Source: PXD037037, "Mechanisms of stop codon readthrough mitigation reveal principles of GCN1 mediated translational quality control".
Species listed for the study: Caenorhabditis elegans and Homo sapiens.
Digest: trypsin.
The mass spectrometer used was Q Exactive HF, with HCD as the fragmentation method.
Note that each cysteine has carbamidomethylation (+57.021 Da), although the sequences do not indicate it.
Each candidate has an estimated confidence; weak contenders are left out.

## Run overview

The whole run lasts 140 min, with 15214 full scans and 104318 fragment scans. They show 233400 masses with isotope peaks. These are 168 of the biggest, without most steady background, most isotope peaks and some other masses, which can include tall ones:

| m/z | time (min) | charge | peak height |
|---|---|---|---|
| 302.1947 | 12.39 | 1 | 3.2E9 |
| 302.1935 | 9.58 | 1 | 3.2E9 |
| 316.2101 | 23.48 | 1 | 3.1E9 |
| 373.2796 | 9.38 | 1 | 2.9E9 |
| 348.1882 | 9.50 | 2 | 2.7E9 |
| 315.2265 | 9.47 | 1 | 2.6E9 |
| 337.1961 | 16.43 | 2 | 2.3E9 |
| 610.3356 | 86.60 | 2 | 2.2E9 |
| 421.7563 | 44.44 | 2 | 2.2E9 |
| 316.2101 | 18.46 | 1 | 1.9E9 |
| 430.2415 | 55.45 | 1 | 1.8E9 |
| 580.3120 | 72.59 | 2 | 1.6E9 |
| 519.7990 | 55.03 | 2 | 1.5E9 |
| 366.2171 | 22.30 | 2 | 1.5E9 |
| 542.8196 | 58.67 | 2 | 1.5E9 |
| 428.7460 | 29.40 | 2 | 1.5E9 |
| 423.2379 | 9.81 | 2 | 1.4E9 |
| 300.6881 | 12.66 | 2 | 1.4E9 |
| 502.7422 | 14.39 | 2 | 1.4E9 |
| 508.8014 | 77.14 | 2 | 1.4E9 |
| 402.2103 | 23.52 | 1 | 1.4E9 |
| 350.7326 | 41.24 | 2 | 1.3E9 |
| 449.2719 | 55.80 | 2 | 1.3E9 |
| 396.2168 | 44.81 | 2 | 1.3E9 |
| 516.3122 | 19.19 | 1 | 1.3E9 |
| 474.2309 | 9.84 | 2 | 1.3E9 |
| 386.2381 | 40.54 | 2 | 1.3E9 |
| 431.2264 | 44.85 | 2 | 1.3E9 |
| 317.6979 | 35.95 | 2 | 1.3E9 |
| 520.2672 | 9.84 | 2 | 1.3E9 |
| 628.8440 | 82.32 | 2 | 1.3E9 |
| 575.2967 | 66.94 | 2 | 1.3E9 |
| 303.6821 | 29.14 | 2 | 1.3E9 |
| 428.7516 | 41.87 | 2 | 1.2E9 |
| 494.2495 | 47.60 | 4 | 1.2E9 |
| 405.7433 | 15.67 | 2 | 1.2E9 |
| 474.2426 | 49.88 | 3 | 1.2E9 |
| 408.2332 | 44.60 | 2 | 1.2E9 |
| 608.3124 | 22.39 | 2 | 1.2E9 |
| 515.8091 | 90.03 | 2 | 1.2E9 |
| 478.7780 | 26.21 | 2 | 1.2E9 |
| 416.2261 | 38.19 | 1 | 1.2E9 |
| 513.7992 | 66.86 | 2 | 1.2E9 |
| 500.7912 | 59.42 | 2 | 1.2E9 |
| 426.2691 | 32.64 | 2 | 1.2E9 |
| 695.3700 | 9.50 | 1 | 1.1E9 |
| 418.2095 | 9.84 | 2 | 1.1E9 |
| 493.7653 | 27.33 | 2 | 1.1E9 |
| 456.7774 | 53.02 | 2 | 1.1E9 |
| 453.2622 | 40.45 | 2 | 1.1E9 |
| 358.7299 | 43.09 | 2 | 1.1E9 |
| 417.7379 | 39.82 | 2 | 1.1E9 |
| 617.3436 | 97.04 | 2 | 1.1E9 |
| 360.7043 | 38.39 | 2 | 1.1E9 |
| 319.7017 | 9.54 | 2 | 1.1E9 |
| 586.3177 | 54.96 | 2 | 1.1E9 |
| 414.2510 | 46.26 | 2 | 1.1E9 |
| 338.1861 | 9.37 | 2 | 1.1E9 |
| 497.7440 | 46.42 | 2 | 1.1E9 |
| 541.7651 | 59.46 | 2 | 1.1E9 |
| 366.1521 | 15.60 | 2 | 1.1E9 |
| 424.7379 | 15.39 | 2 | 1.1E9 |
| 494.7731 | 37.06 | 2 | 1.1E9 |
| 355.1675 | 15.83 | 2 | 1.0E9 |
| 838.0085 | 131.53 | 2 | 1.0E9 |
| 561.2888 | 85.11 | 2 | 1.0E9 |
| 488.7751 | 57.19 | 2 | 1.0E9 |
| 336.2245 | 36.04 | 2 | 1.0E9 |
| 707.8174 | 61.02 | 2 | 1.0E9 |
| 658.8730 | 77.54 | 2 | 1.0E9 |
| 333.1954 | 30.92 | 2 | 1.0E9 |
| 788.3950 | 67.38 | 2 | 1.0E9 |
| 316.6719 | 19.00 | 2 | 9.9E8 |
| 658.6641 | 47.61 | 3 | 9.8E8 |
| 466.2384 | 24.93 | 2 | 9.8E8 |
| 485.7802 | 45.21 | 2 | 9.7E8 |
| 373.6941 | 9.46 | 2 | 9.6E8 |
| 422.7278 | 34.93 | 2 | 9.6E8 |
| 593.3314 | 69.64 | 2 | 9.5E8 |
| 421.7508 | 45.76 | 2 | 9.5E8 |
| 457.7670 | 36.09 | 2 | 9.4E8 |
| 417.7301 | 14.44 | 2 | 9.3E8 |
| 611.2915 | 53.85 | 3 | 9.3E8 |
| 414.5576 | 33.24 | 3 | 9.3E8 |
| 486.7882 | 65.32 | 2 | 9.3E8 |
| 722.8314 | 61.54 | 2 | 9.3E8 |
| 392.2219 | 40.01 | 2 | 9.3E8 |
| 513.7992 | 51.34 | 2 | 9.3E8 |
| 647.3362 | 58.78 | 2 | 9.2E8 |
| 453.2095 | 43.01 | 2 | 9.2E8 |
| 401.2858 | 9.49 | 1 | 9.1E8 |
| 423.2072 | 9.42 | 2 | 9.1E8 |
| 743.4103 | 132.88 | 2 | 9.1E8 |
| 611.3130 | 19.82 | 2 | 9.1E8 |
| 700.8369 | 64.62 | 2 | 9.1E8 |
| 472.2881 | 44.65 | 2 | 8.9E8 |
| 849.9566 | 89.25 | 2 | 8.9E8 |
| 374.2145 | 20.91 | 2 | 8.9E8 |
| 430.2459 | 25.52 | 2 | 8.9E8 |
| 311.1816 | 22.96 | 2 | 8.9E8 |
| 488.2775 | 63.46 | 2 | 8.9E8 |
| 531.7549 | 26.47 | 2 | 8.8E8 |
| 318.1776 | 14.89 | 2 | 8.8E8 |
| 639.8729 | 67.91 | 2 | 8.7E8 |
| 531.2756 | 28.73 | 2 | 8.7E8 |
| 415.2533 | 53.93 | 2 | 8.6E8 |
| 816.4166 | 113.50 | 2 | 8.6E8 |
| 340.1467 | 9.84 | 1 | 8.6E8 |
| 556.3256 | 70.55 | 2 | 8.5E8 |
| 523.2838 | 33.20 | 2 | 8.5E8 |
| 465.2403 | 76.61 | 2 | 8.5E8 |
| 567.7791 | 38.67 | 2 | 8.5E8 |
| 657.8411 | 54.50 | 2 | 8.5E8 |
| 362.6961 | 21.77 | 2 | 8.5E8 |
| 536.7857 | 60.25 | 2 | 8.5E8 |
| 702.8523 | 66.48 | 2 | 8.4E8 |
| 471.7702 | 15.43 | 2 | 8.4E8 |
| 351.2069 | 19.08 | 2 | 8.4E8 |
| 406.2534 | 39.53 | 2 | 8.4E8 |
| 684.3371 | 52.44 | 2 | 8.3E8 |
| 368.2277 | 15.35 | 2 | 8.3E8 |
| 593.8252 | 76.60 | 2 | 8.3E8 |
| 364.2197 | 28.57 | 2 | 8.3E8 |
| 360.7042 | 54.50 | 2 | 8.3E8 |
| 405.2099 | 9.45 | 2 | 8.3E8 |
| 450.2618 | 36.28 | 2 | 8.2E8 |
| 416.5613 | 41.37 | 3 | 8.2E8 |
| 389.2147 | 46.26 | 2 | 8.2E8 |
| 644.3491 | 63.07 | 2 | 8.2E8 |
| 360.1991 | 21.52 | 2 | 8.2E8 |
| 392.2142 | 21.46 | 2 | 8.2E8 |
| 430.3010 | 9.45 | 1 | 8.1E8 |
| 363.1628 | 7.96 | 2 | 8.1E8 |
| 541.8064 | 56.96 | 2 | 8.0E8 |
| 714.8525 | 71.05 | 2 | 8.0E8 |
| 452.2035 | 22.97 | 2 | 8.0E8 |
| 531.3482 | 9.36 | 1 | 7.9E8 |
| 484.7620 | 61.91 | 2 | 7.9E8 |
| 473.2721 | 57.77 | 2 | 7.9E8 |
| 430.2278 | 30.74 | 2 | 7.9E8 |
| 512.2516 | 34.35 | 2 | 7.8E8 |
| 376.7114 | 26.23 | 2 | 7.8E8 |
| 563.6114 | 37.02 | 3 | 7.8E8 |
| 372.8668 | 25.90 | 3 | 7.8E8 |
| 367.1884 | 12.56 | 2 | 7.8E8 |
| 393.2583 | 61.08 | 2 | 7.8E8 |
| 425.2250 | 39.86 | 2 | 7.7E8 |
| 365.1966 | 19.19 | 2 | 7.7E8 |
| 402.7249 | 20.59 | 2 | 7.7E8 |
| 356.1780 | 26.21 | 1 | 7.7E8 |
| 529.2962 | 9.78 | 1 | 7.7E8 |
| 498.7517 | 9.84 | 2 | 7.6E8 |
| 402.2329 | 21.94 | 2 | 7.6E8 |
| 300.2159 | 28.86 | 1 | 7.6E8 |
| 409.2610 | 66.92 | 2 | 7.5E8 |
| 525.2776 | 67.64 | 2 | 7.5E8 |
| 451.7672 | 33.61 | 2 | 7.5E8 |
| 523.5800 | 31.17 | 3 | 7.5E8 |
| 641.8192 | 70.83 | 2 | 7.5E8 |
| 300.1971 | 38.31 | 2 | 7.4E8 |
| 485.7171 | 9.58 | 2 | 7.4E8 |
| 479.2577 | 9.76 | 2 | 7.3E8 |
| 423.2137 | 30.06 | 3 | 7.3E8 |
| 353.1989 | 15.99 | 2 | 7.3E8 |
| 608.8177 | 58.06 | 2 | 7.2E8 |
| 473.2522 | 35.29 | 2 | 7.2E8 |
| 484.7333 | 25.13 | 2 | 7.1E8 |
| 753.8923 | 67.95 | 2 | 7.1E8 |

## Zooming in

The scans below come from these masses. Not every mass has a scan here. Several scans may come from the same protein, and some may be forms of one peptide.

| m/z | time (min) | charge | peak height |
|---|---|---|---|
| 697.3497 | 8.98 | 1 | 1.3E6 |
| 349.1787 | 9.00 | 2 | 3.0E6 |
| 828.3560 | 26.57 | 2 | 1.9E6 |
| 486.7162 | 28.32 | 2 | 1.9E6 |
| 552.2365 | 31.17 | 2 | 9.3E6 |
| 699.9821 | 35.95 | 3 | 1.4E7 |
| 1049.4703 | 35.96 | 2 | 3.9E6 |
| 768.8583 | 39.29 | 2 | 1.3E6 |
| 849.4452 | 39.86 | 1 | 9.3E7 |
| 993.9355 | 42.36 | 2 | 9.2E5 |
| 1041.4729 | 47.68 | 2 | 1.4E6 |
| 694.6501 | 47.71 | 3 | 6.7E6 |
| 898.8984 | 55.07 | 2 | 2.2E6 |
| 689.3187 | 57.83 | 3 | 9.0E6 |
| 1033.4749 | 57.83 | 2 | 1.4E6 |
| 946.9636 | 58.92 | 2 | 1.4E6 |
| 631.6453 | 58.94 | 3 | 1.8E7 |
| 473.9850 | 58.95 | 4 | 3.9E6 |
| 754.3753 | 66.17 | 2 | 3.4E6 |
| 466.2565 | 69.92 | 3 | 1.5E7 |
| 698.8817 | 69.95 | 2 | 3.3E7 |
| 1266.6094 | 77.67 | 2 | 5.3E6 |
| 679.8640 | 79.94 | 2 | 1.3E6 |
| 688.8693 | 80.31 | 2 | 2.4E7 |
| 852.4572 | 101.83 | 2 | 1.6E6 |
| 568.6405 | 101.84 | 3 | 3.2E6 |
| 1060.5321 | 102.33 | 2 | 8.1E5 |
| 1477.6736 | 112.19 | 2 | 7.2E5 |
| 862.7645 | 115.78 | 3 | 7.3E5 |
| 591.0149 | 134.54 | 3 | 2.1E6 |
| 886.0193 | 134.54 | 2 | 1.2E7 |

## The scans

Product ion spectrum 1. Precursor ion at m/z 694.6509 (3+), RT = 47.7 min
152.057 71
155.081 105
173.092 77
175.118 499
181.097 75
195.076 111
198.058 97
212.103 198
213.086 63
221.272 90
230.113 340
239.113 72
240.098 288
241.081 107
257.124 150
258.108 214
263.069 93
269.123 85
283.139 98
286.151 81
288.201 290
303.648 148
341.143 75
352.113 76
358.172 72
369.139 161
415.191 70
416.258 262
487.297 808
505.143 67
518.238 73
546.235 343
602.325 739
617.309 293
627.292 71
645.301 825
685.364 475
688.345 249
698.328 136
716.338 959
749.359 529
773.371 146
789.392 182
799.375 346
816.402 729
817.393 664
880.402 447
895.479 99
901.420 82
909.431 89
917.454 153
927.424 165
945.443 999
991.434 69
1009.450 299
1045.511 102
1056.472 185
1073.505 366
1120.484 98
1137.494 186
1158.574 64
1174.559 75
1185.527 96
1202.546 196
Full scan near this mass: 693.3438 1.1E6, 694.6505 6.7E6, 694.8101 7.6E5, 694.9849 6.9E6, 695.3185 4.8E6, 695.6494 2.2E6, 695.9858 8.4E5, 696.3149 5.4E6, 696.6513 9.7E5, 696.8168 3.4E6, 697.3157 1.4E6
Ranking:
1. EREMVATQQEMM[+15.9949]DAQLR	firm, 98%
Source protein: NADH dehydrogenase [ubiquinone] 1 beta subcomplex subunit 7 (NDUFB7, P17568, Homo sapiens)
Assigned peaks:
m/z 945.443: b8
m/z 716.338: b6
m/z 645.301: b5
m/z 487.297: y4
m/z 602.325: y5
m/z 816.402: y7-CH4SO
m/z 817.393: b7
m/z 749.359: y6
m/z 175.118: y1
m/z 685.364: y6-CH4SO
m/z 880.402: y7
m/z 1073.505: b9
m/z 799.375: b7-H2O
m/z 546.235: b4
m/z 230.113: int. TQ
m/z 1009.450: y8
m/z 617.309: a5
m/z 288.201: y2
m/z 240.098: int. QE-H2O
m/z 416.258: y3
m/z 688.345: a6
m/z 258.108: int. QE
m/z 212.103: int. TQ-H2O
m/z 1202.546: b10
m/z 1137.494: y9
m/z 1056.472: b9-NH3
m/z 789.392: a7
m/z 927.424: b8-H2O
m/z 917.454: a8
m/z 257.124: int. QQ
m/z 698.328: b6-H2O
m/z 155.081: int. AT-H2O
m/z 1045.511: a9
m/z 1120.484: y9-NH3
m/z 1185.527: b10-NH3
m/z 263.069: int. M[+15.9949]D
m/z 269.123: b2-NH3
m/z 286.151: b2
m/z 173.092: int. AT
m/z 518.238: a4
m/z 358.172: int. TQQ
m/z 627.292: b5-H2O
m/z 415.191: b3
m/z 991.434: y8-H2O

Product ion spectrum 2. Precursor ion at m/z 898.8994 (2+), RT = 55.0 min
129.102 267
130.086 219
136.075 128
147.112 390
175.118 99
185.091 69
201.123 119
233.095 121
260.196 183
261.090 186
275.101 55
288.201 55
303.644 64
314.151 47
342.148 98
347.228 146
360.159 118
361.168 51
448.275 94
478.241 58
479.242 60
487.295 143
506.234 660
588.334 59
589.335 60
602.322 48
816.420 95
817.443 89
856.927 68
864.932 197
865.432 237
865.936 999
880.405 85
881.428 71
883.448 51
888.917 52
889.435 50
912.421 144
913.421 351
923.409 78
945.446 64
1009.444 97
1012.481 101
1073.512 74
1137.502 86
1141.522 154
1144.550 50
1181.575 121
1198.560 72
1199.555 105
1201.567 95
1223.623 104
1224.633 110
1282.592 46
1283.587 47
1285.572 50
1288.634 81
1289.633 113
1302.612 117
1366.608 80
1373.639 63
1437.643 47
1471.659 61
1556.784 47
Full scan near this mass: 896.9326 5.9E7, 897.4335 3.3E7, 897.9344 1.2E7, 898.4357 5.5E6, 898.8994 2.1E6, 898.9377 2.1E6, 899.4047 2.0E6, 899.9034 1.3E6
Relative to scan 1, this peptide measures about 285.15 Da lighter. Recurring here: that scan's y1, y2, y4, y5, y7, y8 and y9. Shifted by that mass: that scan's b4 to 261.090 (b2 here), b5 to 360.159 (b3 here).
Ranking:
1. EMVATQQEM[+15.9949]MDAQLR	tentative, 55%
2. EMVATQQEMM[+15.9949]DAQLR	tentative, 45%
These differ only in where the modification sits.
Source protein: NADH dehydrogenase [ubiquinone] 1 beta subcomplex subunit 7 (NDUFB7, P17568, Homo sapiens)
Assigned peaks, assuming the first:
m/z 261.090: b2
m/z 487.295: y4
m/z 233.095: a2
m/z 360.159: b3
m/z 1302.612: y11-CH4SO
m/z 175.118: y1
m/z 342.148: b3-H2O
m/z 1009.444: y8
m/z 1201.567: y10-CH4SO
m/z 1137.502: y9
m/z 880.405: y7
m/z 1366.608: y11
m/z 945.446: y8-CH4SO
m/z 1373.639: y12-CH4SO
m/z 288.201: y2
m/z 602.322: y5
m/z 1437.643: y12

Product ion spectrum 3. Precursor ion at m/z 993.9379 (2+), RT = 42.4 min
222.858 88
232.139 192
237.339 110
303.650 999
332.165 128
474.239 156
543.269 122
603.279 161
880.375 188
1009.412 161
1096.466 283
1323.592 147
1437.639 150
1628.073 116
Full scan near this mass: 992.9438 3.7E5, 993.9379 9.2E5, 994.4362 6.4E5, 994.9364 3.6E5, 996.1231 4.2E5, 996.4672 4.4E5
Ranking:
1. ALM[+15.9949]AM[+15.9949]NNLSENYENQGR	firm, 99%
Source protein: Armadillo repeat-containing X-linked protein 2 (ARMCX2, Q7L311, Homo sapiens)
Assigned peaks:
m/z 1096.466: y9
m/z 232.139: y2
m/z 880.375: y7
m/z 603.279: y5
m/z 474.239: y4
m/z 1437.639: y12
m/z 1323.592: y11
m/z 332.165: b3

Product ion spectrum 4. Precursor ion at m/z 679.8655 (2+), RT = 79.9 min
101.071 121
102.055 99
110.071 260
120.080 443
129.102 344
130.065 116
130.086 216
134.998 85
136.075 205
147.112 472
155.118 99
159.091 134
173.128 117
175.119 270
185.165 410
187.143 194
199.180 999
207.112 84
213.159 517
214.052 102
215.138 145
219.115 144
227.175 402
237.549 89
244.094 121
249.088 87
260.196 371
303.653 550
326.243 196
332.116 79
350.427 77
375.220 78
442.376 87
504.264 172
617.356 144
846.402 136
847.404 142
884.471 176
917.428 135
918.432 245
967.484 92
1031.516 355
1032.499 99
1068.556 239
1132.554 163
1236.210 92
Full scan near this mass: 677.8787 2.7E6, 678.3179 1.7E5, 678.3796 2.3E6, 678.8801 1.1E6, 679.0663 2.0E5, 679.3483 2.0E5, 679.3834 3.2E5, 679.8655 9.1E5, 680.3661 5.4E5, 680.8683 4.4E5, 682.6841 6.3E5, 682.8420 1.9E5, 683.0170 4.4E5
Ranking:
1. ILTM[+15.9949]D[-18.0106]GLIEDIK	good, 85%
Source protein: Small ribosomal subunit protein bS21m (MRPS21, P82921, Homo sapiens)
Assigned peaks:
m/z 199.180: a2
m/z 147.112: y1
m/z 227.175: b2
m/z 260.196: y2
m/z 1031.516: y9
m/z 129.102: y1-H2O
m/z 1068.556: y10-CH4SO
m/z 130.086: y1-NH3
m/z 884.471: y8
m/z 504.264: y4
m/z 1132.554: y10
m/z 617.356: y5
m/z 102.055: imm(E)
m/z 375.220: y3

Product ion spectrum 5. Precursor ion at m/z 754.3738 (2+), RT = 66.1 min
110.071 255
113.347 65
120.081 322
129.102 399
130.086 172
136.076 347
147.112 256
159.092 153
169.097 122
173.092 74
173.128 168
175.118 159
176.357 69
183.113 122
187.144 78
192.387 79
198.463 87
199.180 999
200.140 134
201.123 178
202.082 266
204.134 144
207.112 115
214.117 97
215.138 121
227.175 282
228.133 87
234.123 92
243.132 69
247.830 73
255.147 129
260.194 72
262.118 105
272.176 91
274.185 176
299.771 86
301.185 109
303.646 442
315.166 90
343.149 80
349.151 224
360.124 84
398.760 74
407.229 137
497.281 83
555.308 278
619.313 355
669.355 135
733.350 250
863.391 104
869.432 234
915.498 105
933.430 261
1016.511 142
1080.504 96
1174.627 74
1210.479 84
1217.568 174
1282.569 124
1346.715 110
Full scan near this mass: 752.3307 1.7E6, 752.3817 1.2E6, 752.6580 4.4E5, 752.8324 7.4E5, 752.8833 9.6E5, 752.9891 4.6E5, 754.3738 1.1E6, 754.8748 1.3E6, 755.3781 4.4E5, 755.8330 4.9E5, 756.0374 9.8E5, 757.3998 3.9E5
Ranking:
1. ILSNFAENPDM[+15.9949]LK	firm, 99%
Source protein: Armadillo repeat-containing X-linked protein 2 (ARMCX2, Q7L311, Homo sapiens)
Assigned peaks:
m/z 199.180: a2
m/z 129.102: y1-H2O
m/z 619.313: y5
m/z 120.081: imm(F)
m/z 227.175: b2
m/z 555.308: y5-CH4SO
m/z 933.430: y8
m/z 147.112: y1
m/z 733.350: y6
m/z 869.432: y8-CH4SO
m/z 349.151: int. SNF
m/z 1217.568: y11-CH4SO
m/z 130.086: y1-NH3
m/z 407.229: y3
m/z 669.355: y6-CH4SO
m/z 1080.504: y9
m/z 315.166: int. LSN
m/z 360.124: int. PDM[+15.9949]
m/z 260.194: y2

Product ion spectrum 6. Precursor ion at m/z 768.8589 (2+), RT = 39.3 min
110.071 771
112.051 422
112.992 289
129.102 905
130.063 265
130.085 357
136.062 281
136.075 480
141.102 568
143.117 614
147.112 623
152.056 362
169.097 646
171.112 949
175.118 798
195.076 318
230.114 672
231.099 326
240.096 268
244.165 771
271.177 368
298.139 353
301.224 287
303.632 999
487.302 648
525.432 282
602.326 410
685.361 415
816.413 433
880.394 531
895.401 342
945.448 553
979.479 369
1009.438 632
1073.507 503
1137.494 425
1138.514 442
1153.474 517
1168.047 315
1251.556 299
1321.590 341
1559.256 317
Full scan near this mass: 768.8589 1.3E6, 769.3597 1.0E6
Compared with scan 1, the neutral mass is about 545.23 Da lighter. Shared peaks include that scan's y1, y4, y5, y7, y8 and y9. Shifted by that mass: scan 1's b6 to 171.112 (b2 here).
Ranking:
1. VATQQEMM[+15.9949]DAQLR	tentative, 50%
2. VATQQEM[+15.9949]MDAQLR	tentative, 45%
These differ only in where the modification sits.
Source protein: NADH dehydrogenase [ubiquinone] 1 beta subcomplex subunit 7 (NDUFB7, P17568, Homo sapiens)
Assigned peaks, assuming the first:
m/z 171.112: b2
m/z 175.118: y1
m/z 244.165: a3
m/z 487.302: y4
m/z 1009.438: y8
m/z 143.117: a2
m/z 880.394: y7
m/z 1137.494: y9
m/z 685.361: y6-CH4SO
m/z 602.326: y5
m/z 271.177: y2-NH3

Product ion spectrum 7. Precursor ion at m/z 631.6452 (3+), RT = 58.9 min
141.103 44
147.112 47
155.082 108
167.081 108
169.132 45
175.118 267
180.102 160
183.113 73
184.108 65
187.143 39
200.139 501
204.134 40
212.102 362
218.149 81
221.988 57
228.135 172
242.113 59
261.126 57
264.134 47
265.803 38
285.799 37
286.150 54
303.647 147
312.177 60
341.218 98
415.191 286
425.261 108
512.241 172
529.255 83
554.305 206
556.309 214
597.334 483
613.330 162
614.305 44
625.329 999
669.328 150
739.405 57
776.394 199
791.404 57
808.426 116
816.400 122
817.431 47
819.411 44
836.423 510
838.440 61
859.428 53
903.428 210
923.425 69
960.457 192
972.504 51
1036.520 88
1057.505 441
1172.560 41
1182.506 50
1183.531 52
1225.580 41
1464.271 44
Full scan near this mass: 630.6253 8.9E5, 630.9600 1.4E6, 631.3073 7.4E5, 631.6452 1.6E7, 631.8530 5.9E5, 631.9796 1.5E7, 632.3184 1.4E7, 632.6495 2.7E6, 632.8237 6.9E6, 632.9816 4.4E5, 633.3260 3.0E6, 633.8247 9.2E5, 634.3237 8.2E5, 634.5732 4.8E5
Ranking:
1. REEPLPNPGSFDELHR	firm, 99%
Source protein: Mitochondrial import receptor subunit TOM40B (TOMM40L, Q969M1, Homo sapiens)
Assigned peaks:
m/z 625.329: b5
m/z 836.423: b7
m/z 597.334: a5
m/z 1057.505: y9
m/z 212.102: int. PN
m/z 415.191: b3
m/z 175.118: y1
m/z 903.428: y7
m/z 554.305: y4
m/z 960.457: y8
m/z 512.241: b4
m/z 669.328: y5
m/z 816.400: y6
m/z 808.426: a7
m/z 155.082: int. PG
m/z 425.261: y3
m/z 529.255: y9++
m/z 184.108: int. PN-CO
m/z 312.177: y2
m/z 242.113: int. PGS
m/z 286.150: b2
Likely interfering peptide: NILM[+15.9949]YGPPGTGK, charge 2, m/z 632.32; its peaks: y1 147.112, y2 204.134, b2 228.135, b3 341.218, y6 556.309, y7 613.330, y8 776.394, y9 923.425

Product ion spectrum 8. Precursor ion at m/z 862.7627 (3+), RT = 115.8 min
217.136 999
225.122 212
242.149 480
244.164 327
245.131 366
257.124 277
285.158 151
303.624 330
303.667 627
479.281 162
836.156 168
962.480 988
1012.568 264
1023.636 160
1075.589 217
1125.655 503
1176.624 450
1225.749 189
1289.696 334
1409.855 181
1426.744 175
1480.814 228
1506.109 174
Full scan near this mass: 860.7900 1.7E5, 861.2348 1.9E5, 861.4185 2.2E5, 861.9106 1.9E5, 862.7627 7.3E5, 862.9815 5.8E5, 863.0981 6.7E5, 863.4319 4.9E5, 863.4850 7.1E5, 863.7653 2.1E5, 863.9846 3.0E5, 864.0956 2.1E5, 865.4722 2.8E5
Ranking:
1. LQDTTFSFGYHLTLPQANMVFR	good, 90%
Source protein: Mitochondrial import receptor subunit TOM40B (TOMM40L, Q969M1, Homo sapiens)
Assigned peaks:
m/z 962.480: y8
m/z 242.149: b2
m/z 1176.624: y10
m/z 1289.696: y11
m/z 1075.589: y9
m/z 225.122: b2-NH3
m/z 1426.744: y12

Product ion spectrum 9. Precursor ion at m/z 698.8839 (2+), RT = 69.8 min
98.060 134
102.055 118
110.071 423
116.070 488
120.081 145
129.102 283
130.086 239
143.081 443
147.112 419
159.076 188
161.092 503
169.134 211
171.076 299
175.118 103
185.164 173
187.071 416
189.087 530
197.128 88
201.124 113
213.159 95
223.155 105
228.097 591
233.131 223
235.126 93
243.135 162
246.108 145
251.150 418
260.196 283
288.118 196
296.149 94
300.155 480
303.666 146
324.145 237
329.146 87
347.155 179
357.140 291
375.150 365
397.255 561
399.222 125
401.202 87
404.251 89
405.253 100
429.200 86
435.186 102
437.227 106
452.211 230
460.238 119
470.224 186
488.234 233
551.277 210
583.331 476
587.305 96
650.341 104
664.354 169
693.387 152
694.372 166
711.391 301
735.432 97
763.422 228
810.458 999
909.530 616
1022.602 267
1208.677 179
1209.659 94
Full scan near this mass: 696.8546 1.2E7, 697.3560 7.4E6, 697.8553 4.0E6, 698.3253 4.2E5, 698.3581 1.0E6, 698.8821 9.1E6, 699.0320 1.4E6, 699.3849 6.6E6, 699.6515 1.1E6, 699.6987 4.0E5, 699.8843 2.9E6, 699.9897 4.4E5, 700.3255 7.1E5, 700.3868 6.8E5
Ranking:
1. STGELVVQWHLK	firm, 99%
Source protein: Large ribosomal subunit protein uL30m (MRPL30, Q8TCC3, Homo sapiens)
Assigned peaks:
m/z 810.458: y6
m/z 909.530: y7
m/z 228.097: b3-H2O
m/z 397.255: y3
m/z 189.087: b2
m/z 161.092: a2
m/z 300.155: int. GEL
m/z 583.331: y4
m/z 110.071: imm(H)
m/z 147.112: y1
m/z 251.150: int. HL
m/z 187.071: int. GE
m/z 375.150: b4
m/z 711.391: y5
m/z 171.076: b2-H2O
m/z 357.140: b4-H2O
m/z 260.196: y2
m/z 129.102: y1-H2O
m/z 1022.602: y8
m/z 130.086: y1-NH3
m/z 324.145: int. WH
m/z 488.234: b5
m/z 288.118: int. TGE
m/z 159.076: int. TG
m/z 470.224: b5-H2O
m/z 1208.677: y10
m/z 347.155: a4
m/z 185.164: int. LV-CO
m/z 694.372: y5-NH3
m/z 243.135: int. EL
m/z 246.108: b3
m/z 399.222: int. GELV
m/z 460.238: a5
m/z 102.055: imm(E)
m/z 437.227: int. WHL
m/z 223.155: int. HL-CO
m/z 587.305: b6
m/z 213.159: int. LV
m/z 296.149: int. WH-CO
m/z 401.202: int. TGEL

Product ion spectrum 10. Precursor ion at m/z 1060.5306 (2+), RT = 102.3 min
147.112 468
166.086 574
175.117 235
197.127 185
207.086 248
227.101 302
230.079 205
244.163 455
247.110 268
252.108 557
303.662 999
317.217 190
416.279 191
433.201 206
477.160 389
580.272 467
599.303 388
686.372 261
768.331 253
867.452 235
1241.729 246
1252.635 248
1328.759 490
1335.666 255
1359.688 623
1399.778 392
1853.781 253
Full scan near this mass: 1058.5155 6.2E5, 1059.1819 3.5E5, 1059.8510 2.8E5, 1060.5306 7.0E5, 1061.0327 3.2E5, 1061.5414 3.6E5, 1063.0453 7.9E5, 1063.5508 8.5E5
Ranking:
1. VM[+15.9949]DDIMASNLNSAVQVVGLK	good, 90%
Source protein: Armadillo repeat-containing X-linked protein 2 (ARMCX2, Q7L311, Homo sapiens)
Assigned peaks:
m/z 1328.759: y13
m/z 147.112: y1
m/z 1399.778: y14
m/z 477.160: b4
m/z 247.110: b2
m/z 1241.729: y12
m/z 416.279: y4
m/z 317.217: y3

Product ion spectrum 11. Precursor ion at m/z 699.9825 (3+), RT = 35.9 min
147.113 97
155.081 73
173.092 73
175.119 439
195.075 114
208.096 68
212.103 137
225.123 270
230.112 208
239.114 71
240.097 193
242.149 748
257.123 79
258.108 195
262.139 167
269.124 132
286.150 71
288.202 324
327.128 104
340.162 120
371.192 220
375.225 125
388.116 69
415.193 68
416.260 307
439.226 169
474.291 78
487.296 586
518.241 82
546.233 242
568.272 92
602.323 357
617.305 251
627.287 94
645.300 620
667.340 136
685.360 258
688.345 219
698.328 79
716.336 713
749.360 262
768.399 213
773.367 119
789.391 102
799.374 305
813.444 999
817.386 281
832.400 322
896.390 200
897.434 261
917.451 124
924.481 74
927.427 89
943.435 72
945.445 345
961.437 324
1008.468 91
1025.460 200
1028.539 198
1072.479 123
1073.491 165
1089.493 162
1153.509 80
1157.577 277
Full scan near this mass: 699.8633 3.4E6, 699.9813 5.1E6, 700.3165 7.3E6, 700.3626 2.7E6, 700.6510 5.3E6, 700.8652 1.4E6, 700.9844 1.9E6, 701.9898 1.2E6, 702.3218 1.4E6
Compared with scan 1, this peptide measures about 15.99 Da heavier. Shared peaks include scan 1's b8, b9, y1, y2, y3, y4, y5 and y6. Moved by the same mass: that scan's y7 to 896.390.
Ranking:
1. EREMVATQQEM[+15.9949]M[+15.9949]DAQLR	firm, 99%
Source protein: NADH dehydrogenase [ubiquinone] 1 beta subcomplex subunit 7 (NDUFB7, P17568, Homo sapiens)
Assigned peaks:
m/z 242.149: int. QL
m/z 716.336: b6
m/z 645.300: b5
m/z 487.296: y4
m/z 175.119: y1
m/z 602.323: y5
m/z 945.445: b8
m/z 961.437: y8-CH4SO
m/z 288.202: y2
m/z 832.400: y7-CH4SO
m/z 416.260: y3
m/z 799.374: b7-H2O
m/z 817.386: b7
m/z 749.360: y6
m/z 685.360: y6-CH4SO
m/z 617.305: a5
m/z 546.233: b4
m/z 688.345: a6
m/z 230.112: int. TQ
m/z 896.390: y7
m/z 258.108: int. QE
m/z 240.097: int. QE-H2O
m/z 1073.491: b9
m/z 1089.493: y9-CH4SO
m/z 212.103: int. TQ-H2O
m/z 269.124: b2-NH3
m/z 917.451: a8
m/z 789.391: a7
m/z 627.287: b5-H2O
m/z 927.427: b8-H2O
m/z 518.241: a4
m/z 257.123: int. QQ
m/z 698.328: b6-H2O
m/z 173.092: int. AT
m/z 155.081: int. AT-H2O
m/z 286.150: b2
m/z 208.096: b3++
m/z 415.193: b3

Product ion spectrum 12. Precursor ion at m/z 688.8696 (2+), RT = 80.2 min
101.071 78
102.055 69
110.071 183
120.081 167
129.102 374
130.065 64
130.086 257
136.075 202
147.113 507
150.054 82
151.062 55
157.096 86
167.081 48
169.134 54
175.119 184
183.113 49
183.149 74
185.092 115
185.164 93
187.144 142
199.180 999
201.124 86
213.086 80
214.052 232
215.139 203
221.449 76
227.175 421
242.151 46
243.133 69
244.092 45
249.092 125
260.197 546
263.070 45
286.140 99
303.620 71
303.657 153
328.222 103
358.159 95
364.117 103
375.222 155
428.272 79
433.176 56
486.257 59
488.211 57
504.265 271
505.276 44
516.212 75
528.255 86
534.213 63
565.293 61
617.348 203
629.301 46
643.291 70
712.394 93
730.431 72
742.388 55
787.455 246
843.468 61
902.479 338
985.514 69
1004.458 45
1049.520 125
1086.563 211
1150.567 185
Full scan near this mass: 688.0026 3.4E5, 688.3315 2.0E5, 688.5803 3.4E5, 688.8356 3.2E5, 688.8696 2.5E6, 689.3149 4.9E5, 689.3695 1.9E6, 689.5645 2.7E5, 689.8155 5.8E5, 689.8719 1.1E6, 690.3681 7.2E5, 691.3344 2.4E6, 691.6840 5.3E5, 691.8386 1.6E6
Against scan 4, this peptide measures about 18.01 Da heavier. The peaks in common include that scan's b2, y1, y2, y3, y4 and y5. Shifted by that mass: scan 4's y8 to 902.479, y9 to 1049.520, y10 to 1150.567.
Ranking:
1. ILTM[+15.9949]DGLIEDIK	firm, 99%
Source protein: Small ribosomal subunit protein bS21m (MRPS21, P82921, Homo sapiens)
Assigned peaks:
m/z 199.180: a2
m/z 260.197: y2
m/z 147.113: y1
m/z 227.175: b2
m/z 129.102: y1-H2O
m/z 902.479: y8
m/z 504.265: y4
m/z 130.086: y1-NH3
m/z 787.455: y7
m/z 1086.563: y10-CH4SO
m/z 215.139: int. LT
m/z 617.348: y5
m/z 1150.567: y10
m/z 375.222: y3
m/z 187.144: int. LT-CO
m/z 249.092: int. TM[+15.9949]
m/z 1049.520: y9
m/z 328.222: b3
m/z 364.117: int. TM[+15.9949]D
m/z 286.140: int. DGL
m/z 358.159: int. IED
m/z 730.431: y6
m/z 243.133: int. IE
m/z 985.514: y9-CH4SO
m/z 102.055: imm(E)
m/z 486.257: y4-H2O
m/z 433.176: int. M[+15.9949]DGL
m/z 629.301: b6-H2O
m/z 263.070: int. M[+15.9949]D

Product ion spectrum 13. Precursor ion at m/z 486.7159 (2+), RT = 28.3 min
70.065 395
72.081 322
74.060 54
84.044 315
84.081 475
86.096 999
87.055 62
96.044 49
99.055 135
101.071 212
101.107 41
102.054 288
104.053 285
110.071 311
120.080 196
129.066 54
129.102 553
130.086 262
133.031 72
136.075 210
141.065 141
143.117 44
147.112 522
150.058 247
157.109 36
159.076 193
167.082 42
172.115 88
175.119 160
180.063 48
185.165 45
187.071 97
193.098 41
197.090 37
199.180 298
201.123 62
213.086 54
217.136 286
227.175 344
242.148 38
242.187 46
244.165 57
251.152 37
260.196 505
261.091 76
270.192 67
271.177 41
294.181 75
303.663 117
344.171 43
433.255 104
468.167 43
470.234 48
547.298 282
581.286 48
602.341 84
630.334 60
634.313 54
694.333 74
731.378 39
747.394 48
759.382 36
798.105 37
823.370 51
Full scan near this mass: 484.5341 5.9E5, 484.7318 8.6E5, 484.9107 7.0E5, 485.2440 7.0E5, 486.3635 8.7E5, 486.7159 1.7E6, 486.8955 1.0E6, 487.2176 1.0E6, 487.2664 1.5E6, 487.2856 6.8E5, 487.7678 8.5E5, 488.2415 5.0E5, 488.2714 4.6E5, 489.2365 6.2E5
Ranking:
1. RIYNM[+15.9949]EM	fair, 70%
Source protein: Small ribosomal subunit protein bS21m (MRPS21, P82921, Homo sapiens), if the peptide is right
Assigned peaks:
m/z 86.096: imm(L/I)
m/z 84.044: imm(E-H2O)
m/z 102.054: imm(E)
m/z 104.053: imm(M)
m/z 547.298: b4
m/z 150.058: y1
m/z 136.075: imm(Y)
m/z 433.255: b3
m/z 261.091: y2-H2O
m/z 694.333: b5
m/z 270.192: b2
m/z 87.055: imm(N)
m/z 630.334: b5-CH4SO
m/z 823.370: b6
m/z 759.382: b6-CH4SO

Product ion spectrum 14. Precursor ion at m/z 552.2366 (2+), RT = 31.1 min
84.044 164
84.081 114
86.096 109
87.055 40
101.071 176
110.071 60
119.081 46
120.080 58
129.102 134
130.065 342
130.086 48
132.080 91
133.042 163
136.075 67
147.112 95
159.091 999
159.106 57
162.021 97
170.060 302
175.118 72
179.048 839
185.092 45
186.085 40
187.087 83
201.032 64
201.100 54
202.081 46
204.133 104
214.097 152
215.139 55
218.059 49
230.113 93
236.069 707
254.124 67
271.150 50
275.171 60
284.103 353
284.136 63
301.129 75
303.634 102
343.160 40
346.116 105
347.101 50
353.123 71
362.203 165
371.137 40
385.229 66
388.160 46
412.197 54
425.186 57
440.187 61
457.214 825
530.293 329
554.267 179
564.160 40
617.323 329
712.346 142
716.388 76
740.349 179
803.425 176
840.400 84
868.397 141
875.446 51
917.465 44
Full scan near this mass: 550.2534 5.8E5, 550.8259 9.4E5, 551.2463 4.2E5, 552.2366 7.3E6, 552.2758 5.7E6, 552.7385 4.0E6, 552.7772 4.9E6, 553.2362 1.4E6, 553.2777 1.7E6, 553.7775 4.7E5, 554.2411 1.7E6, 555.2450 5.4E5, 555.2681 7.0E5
Ranking:
1. NRADPWQGC	firm, 99%
Source protein: Small ribosomal subunit protein bS21m (MRPS21, P82921, Homo sapiens)
Assigned peaks:
m/z 159.091: imm(W)
m/z 179.048: y1
m/z 457.214: b4
m/z 236.069: y2
m/z 554.267: b5
m/z 740.349: b6
m/z 101.071: imm(Q)
m/z 84.044: imm(Q-NH3)
m/z 133.042: imm(C(cam))
m/z 712.346: a6
m/z 868.397: b7
m/z 346.116: y3-H2O
m/z 254.124: b2-NH3
m/z 284.136: int. PW
m/z 440.187: b4-NH3
m/z 412.197: int. PWQ
m/z 271.150: b2
m/z 347.101: y3-NH3
m/z 218.059: y2-H2O
m/z 87.055: a1
m/z 186.085: int. QG
Likely interfering peptide: WNSVSPASAGK, charge 2, m/z 552.28; its peaks: y1 147.112, y2 204.133, y3 275.171, b2 301.129, y4 362.203, b3 388.160, y6 530.293, y7 617.323, y8 716.388, y9 803.425, y10 917.465

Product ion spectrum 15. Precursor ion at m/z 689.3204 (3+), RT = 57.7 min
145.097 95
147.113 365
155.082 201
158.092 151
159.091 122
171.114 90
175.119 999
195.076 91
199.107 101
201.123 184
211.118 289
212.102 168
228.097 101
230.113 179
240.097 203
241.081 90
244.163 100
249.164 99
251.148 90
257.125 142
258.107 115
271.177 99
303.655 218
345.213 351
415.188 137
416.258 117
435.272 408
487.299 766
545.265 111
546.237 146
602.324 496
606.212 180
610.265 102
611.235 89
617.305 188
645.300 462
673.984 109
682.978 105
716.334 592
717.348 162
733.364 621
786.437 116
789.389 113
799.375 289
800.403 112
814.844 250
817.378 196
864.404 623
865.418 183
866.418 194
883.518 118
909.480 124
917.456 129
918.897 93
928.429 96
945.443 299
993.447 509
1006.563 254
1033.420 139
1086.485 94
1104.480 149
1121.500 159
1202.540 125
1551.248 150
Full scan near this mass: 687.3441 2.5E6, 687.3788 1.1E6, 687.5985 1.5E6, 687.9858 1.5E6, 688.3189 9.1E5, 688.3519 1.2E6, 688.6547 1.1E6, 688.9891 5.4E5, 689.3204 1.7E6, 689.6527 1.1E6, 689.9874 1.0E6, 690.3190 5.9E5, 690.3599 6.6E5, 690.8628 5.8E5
Compared with scan 1, this peptide measures about 15.99 Da lighter. Shared peaks include scan 1's b6, b7, b8, b10, y1, y3, y4 and y5. Moved by the same mass: scan 1's y6 to 733.364, y7 to 864.404, y8 to 993.447, y9 to 1121.500.
Ranking:
1. EREMVATQQEMMDAQLR	firm, 99%
Source protein: NADH dehydrogenase [ubiquinone] 1 beta subcomplex subunit 7 (NDUFB7, P17568, Homo sapiens)
Assigned peaks:
m/z 175.119: y1
m/z 487.299: y4
m/z 864.404: y7
m/z 733.364: y6
m/z 716.334: b6
m/z 993.447: y8
m/z 602.324: y5
m/z 645.300: b5
m/z 945.443: b8
m/z 799.375: b7-H2O
m/z 240.097: int. QE-H2O
m/z 817.378: b7
m/z 617.305: a5
m/z 230.113: int. TQ
m/z 212.102: int. TQ-H2O
m/z 1121.500: y9
m/z 158.092: y1-NH3
m/z 1104.480: y9-NH3
m/z 546.237: b4
m/z 257.125: int. QQ
m/z 415.188: b3
m/z 1202.540: b10
m/z 416.258: y3
m/z 258.107: int. QE
m/z 789.389: a7
m/z 271.177: y2-NH3
m/z 171.114: int. VA

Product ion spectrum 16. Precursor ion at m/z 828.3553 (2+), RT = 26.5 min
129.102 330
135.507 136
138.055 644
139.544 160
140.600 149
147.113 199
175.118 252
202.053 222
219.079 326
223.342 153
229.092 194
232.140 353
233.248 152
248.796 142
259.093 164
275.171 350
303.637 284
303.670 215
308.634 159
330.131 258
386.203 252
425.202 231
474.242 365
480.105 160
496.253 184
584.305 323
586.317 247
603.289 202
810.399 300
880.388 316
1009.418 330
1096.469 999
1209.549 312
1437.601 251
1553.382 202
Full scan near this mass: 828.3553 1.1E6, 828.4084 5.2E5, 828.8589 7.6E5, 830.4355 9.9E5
Against scan 3, the neutral mass is about 331.17 Da lighter. Recurring here: that scan's y2, y4, y5, y7 and y9.
Ranking:
1. AM[+15.9949]NNLSENYENQGR	firm, 99%
Source protein: Armadillo repeat-containing X-linked protein 2 (ARMCX2, Q7L311, Homo sapiens)
Assigned peaks:
m/z 1096.469: y9
m/z 474.242: y4
m/z 232.140: y2
m/z 1009.418: y8
m/z 219.079: b2
m/z 880.388: y7
m/z 1209.549: y10
m/z 175.118: y1
m/z 603.289: y5
m/z 496.253: b5-CH4SO

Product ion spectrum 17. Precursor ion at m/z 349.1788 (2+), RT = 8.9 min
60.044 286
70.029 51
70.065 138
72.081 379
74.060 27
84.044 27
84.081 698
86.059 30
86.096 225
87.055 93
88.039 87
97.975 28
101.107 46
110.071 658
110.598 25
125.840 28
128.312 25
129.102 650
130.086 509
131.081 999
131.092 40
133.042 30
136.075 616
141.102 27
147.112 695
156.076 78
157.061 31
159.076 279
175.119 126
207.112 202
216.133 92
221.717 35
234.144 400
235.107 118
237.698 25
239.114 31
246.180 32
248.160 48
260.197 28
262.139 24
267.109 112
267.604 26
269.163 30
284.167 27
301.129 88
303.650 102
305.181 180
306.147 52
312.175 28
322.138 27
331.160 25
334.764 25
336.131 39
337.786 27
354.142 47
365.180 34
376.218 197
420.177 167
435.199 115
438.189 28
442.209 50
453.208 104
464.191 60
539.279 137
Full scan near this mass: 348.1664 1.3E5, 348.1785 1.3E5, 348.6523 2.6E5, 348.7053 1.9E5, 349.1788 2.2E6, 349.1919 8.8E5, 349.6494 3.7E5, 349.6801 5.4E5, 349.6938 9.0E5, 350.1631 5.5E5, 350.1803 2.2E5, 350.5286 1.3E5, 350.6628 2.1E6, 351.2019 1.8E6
Ranking:
1. SAYAASK	good, 95%
Source protein: Dehydrogenase/reductase SDR family member 7B (DHRS7B, Q6IAN0, Homo sapiens)
Assigned peaks:
m/z 131.081: a2
m/z 84.081: imm(K-NH3)
m/z 147.112: y1
m/z 129.102: y1-H2O
m/z 136.075: imm(Y)
m/z 130.086: y1-NH3
m/z 234.144: y2
m/z 60.044: a1
m/z 159.076: b2
m/z 207.112: int. AY-CO
m/z 376.218: y4
m/z 305.181: y3
m/z 539.279: y5
m/z 235.107: int. AY
m/z 216.133: y2-H2O
m/z 101.107: imm(K)
m/z 322.138: b3

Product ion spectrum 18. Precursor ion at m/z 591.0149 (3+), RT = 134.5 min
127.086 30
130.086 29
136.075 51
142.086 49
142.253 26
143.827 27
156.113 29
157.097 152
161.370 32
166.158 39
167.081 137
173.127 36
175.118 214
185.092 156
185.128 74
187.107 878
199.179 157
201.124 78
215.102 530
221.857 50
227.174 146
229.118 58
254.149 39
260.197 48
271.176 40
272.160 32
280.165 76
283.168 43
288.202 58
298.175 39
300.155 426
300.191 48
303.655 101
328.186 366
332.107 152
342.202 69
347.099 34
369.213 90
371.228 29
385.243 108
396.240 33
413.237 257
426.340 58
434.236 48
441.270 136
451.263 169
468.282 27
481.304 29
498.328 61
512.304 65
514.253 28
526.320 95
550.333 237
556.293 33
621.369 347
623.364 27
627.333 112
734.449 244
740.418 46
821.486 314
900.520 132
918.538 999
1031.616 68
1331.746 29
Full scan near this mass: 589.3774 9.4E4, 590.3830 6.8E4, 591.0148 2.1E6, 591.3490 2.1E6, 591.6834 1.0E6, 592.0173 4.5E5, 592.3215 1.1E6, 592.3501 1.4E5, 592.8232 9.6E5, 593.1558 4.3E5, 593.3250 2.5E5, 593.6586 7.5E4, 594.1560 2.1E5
Ranking:
1. DVILADLLPSLAVYLR	firm, 99%
Source protein: Dehydrogenase/reductase SDR family member 7B (DHRS7B, Q6IAN0, Homo sapiens)
Assigned peaks:
m/z 918.538: y8
m/z 187.107: a2
m/z 215.102: b2
m/z 300.155: int. LAD
m/z 328.186: b3
m/z 621.369: y5
m/z 821.486: y7
m/z 413.237: int. ILAD
m/z 734.449: y6
m/z 550.333: y4
m/z 175.118: y1
m/z 451.263: y3
m/z 199.179: int. IL-CO
m/z 185.092: int. PS
m/z 157.097: int. PS-CO
m/z 227.174: int. IL
m/z 167.081: int. PS-H2O
m/z 441.270: b4
m/z 900.520: y8-H2O
m/z 627.333: b6
m/z 369.213: int. PSLA
m/z 201.124: int. SL
m/z 280.165: int. LPS-H2O
m/z 185.128: int. LA
m/z 342.202: int. DLL
m/z 1031.616: y9
m/z 512.304: b5
m/z 288.202: y2
m/z 229.118: int. DL
m/z 136.075: imm(Y)
m/z 434.236: y3-NH3
m/z 300.191: a3
m/z 740.418: b7
m/z 271.176: y2-NH3
m/z 298.175: int. LPS
m/z 254.149: int. SLA-H2O
m/z 173.127: int. SL-CO
m/z 272.160: int. SLA
m/z 371.228: int. SLAV
m/z 468.282: int. PSLAV

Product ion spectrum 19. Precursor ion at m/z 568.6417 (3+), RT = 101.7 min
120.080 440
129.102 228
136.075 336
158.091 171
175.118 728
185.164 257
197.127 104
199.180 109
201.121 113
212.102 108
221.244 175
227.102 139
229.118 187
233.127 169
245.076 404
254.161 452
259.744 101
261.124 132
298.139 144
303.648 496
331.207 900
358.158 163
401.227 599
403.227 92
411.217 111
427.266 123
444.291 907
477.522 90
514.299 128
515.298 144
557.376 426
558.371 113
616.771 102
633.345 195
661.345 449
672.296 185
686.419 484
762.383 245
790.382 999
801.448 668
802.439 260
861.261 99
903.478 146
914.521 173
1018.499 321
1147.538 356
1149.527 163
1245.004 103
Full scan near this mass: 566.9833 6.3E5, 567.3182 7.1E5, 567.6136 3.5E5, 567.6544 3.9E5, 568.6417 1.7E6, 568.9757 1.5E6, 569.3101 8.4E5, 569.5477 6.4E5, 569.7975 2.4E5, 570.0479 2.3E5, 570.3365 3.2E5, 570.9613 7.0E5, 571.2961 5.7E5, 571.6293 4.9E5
Ranking:
1. RPFPYEIDEILGVR	firm, 99%
Source protein: Armadillo repeat-containing X-linked protein 2 (ARMCX2, Q7L311, Homo sapiens)
Assigned peaks:
m/z 790.382: b6
m/z 444.291: y4
m/z 331.207: y3
m/z 175.118: y1
m/z 801.448: y7
m/z 401.227: b3
m/z 686.419: y6
m/z 254.161: b2
m/z 661.345: b5
m/z 120.080: imm(F)
m/z 557.376: y5
m/z 245.076: int. DE
m/z 1147.538: b9
m/z 136.075: imm(Y)
m/z 1018.499: b8
m/z 633.345: a5
m/z 229.118: int. ID
m/z 914.521: y8
m/z 158.091: y1-NH3
m/z 233.127: int. PY-CO
m/z 358.158: int. EID
m/z 903.478: b7
m/z 261.124: int. PY
m/z 427.266: y4-NH3
m/z 201.121: b3++

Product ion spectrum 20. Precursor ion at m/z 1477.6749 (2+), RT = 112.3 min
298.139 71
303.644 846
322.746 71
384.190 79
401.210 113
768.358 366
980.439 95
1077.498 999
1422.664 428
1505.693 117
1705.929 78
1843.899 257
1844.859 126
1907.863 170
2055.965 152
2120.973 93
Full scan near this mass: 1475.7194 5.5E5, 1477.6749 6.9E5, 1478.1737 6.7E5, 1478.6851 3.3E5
Ranking:
1. YLGDASVEPDPLQM[+15.9949]PTFPPDYGFPER	tentative, 60%
Source protein: NADH dehydrogenase [ubiquinone] 1 beta subcomplex subunit 7 (NDUFB7, P17568, Homo sapiens), if the peptide is right
Assigned peaks:
m/z 1077.498: y9
m/z 1422.664: y12
m/z 768.358: y6
m/z 1907.863: y16
m/z 2055.965: y18-CH4SO
m/z 1505.693: y13-CH4SO
m/z 401.210: y3
m/z 980.439: y8
m/z 384.190: y3-NH3

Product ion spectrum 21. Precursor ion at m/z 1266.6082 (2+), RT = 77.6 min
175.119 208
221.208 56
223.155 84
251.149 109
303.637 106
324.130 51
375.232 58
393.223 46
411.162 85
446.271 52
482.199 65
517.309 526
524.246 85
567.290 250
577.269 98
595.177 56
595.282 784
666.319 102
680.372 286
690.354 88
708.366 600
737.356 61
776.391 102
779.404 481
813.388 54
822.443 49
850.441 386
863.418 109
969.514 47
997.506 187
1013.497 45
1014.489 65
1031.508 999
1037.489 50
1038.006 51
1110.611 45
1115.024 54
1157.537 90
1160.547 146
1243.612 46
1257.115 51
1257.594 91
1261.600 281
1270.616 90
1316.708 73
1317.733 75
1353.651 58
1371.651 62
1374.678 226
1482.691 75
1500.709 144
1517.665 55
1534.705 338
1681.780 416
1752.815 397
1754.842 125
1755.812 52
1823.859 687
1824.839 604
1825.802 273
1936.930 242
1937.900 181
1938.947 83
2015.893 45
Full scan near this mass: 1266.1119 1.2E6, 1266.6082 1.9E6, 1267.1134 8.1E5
Ranking: unidentified

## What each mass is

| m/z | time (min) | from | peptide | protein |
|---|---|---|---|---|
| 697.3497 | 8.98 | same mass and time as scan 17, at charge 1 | SAYAASK | DHRS7B |
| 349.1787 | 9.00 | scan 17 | SAYAASK | DHRS7B |
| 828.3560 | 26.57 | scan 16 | AM[+15.9949]NNLSENYENQGR | ARMCX2 |
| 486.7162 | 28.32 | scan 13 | RIYNM[+15.9949]EM (uncertain) | MRPS21, if the peptide is right |
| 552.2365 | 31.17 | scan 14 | NRADPWQGC | MRPS21 |
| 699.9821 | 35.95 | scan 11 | EREMVATQQEM[+15.9949]M[+15.9949]DAQLR | NDUFB7 |
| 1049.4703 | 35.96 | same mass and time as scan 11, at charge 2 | EREMVATQQEM[+15.9949]M[+15.9949]DAQLR | NDUFB7 |
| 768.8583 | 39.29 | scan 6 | VATQQEMM[+15.9949]DAQLR (site uncertain) | NDUFB7 |
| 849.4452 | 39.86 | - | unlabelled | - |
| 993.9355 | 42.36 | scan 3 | ALM[+15.9949]AM[+15.9949]NNLSENYENQGR | ARMCX2 |
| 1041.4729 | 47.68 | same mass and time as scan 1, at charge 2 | EREMVATQQEMM[+15.9949]DAQLR | NDUFB7 |
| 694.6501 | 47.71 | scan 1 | EREMVATQQEMM[+15.9949]DAQLR | NDUFB7 |
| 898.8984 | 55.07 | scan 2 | EMVATQQEM[+15.9949]MDAQLR (site uncertain) | NDUFB7 |
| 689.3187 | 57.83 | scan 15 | EREMVATQQEMMDAQLR | NDUFB7 |
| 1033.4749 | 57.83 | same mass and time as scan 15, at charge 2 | EREMVATQQEMMDAQLR | NDUFB7 |
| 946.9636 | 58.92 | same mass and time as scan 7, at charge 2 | REEPLPNPGSFDELHR | TOMM40L |
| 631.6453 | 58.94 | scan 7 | REEPLPNPGSFDELHR | TOMM40L |
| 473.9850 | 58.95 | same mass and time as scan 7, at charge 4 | REEPLPNPGSFDELHR | TOMM40L |
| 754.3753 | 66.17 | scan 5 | ILSNFAENPDM[+15.9949]LK | ARMCX2 |
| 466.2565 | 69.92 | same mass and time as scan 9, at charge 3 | STGELVVQWHLK | MRPL30 |
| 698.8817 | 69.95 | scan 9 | STGELVVQWHLK | MRPL30 |
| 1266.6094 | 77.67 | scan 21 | unlabelled | - |
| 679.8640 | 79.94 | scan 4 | ILTM[+15.9949]D[-18.0106]GLIEDIK | MRPS21 |
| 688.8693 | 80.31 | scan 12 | ILTM[+15.9949]DGLIEDIK | MRPS21 |
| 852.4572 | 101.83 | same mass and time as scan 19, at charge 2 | RPFPYEIDEILGVR | ARMCX2 |
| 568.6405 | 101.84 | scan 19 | RPFPYEIDEILGVR | ARMCX2 |
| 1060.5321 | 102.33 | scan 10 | VM[+15.9949]DDIMASNLNSAVQVVGLK | ARMCX2 |
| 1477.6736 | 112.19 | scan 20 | YLGDASVEPDPLQM[+15.9949]PTFPPDYGFPER (uncertain) | NDUFB7, if the peptide is right |
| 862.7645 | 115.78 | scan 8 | LQDTTFSFGYHLTLPQANMVFR | TOMM40L |
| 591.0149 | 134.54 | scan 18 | DVILADLLPSLAVYLR | DHRS7B |
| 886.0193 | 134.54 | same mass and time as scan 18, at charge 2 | DVILADLLPSLAVYLR | DHRS7B |

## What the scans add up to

- Scans 1, 2, 6, 11 and 15: 3 peptides of NADH dehydrogenase [ubiquinone] 1 beta subcomplex subunit 7 (NDUFB7, P17568, Homo sapiens). These scans cover residues 36-52 of its 137 residues. Scan 20 may belong here too.
- Scans 3, 5, 10, 16 and 19: 5 peptides of Armadillo repeat-containing X-linked protein 2 (ARMCX2, Q7L311, Homo sapiens). These scans cover residues 373-386, 448-464, 472-491 and 531-543 of its 632 residues.
- Scans 4, 12 and 14: 2 peptides of Small ribosomal subunit protein bS21m (MRPS21, P82921, Homo sapiens). These scans cover residues 29-40 and 79-87 of its 87 residues. Scan 13 may belong here too.
- Scans 7 and 8: 2 peptides of Mitochondrial import receptor subunit TOM40B (TOMM40L, Q969M1, Homo sapiens). These scans cover residues 20-35 and 241-262 of its 308 residues.
- Scans 17 and 18: 2 peptides of Dehydrogenase/reductase SDR family member 7B (DHRS7B, Q6IAN0, Homo sapiens). These scans cover residues 205-211 and 286-301 of its 325 residues.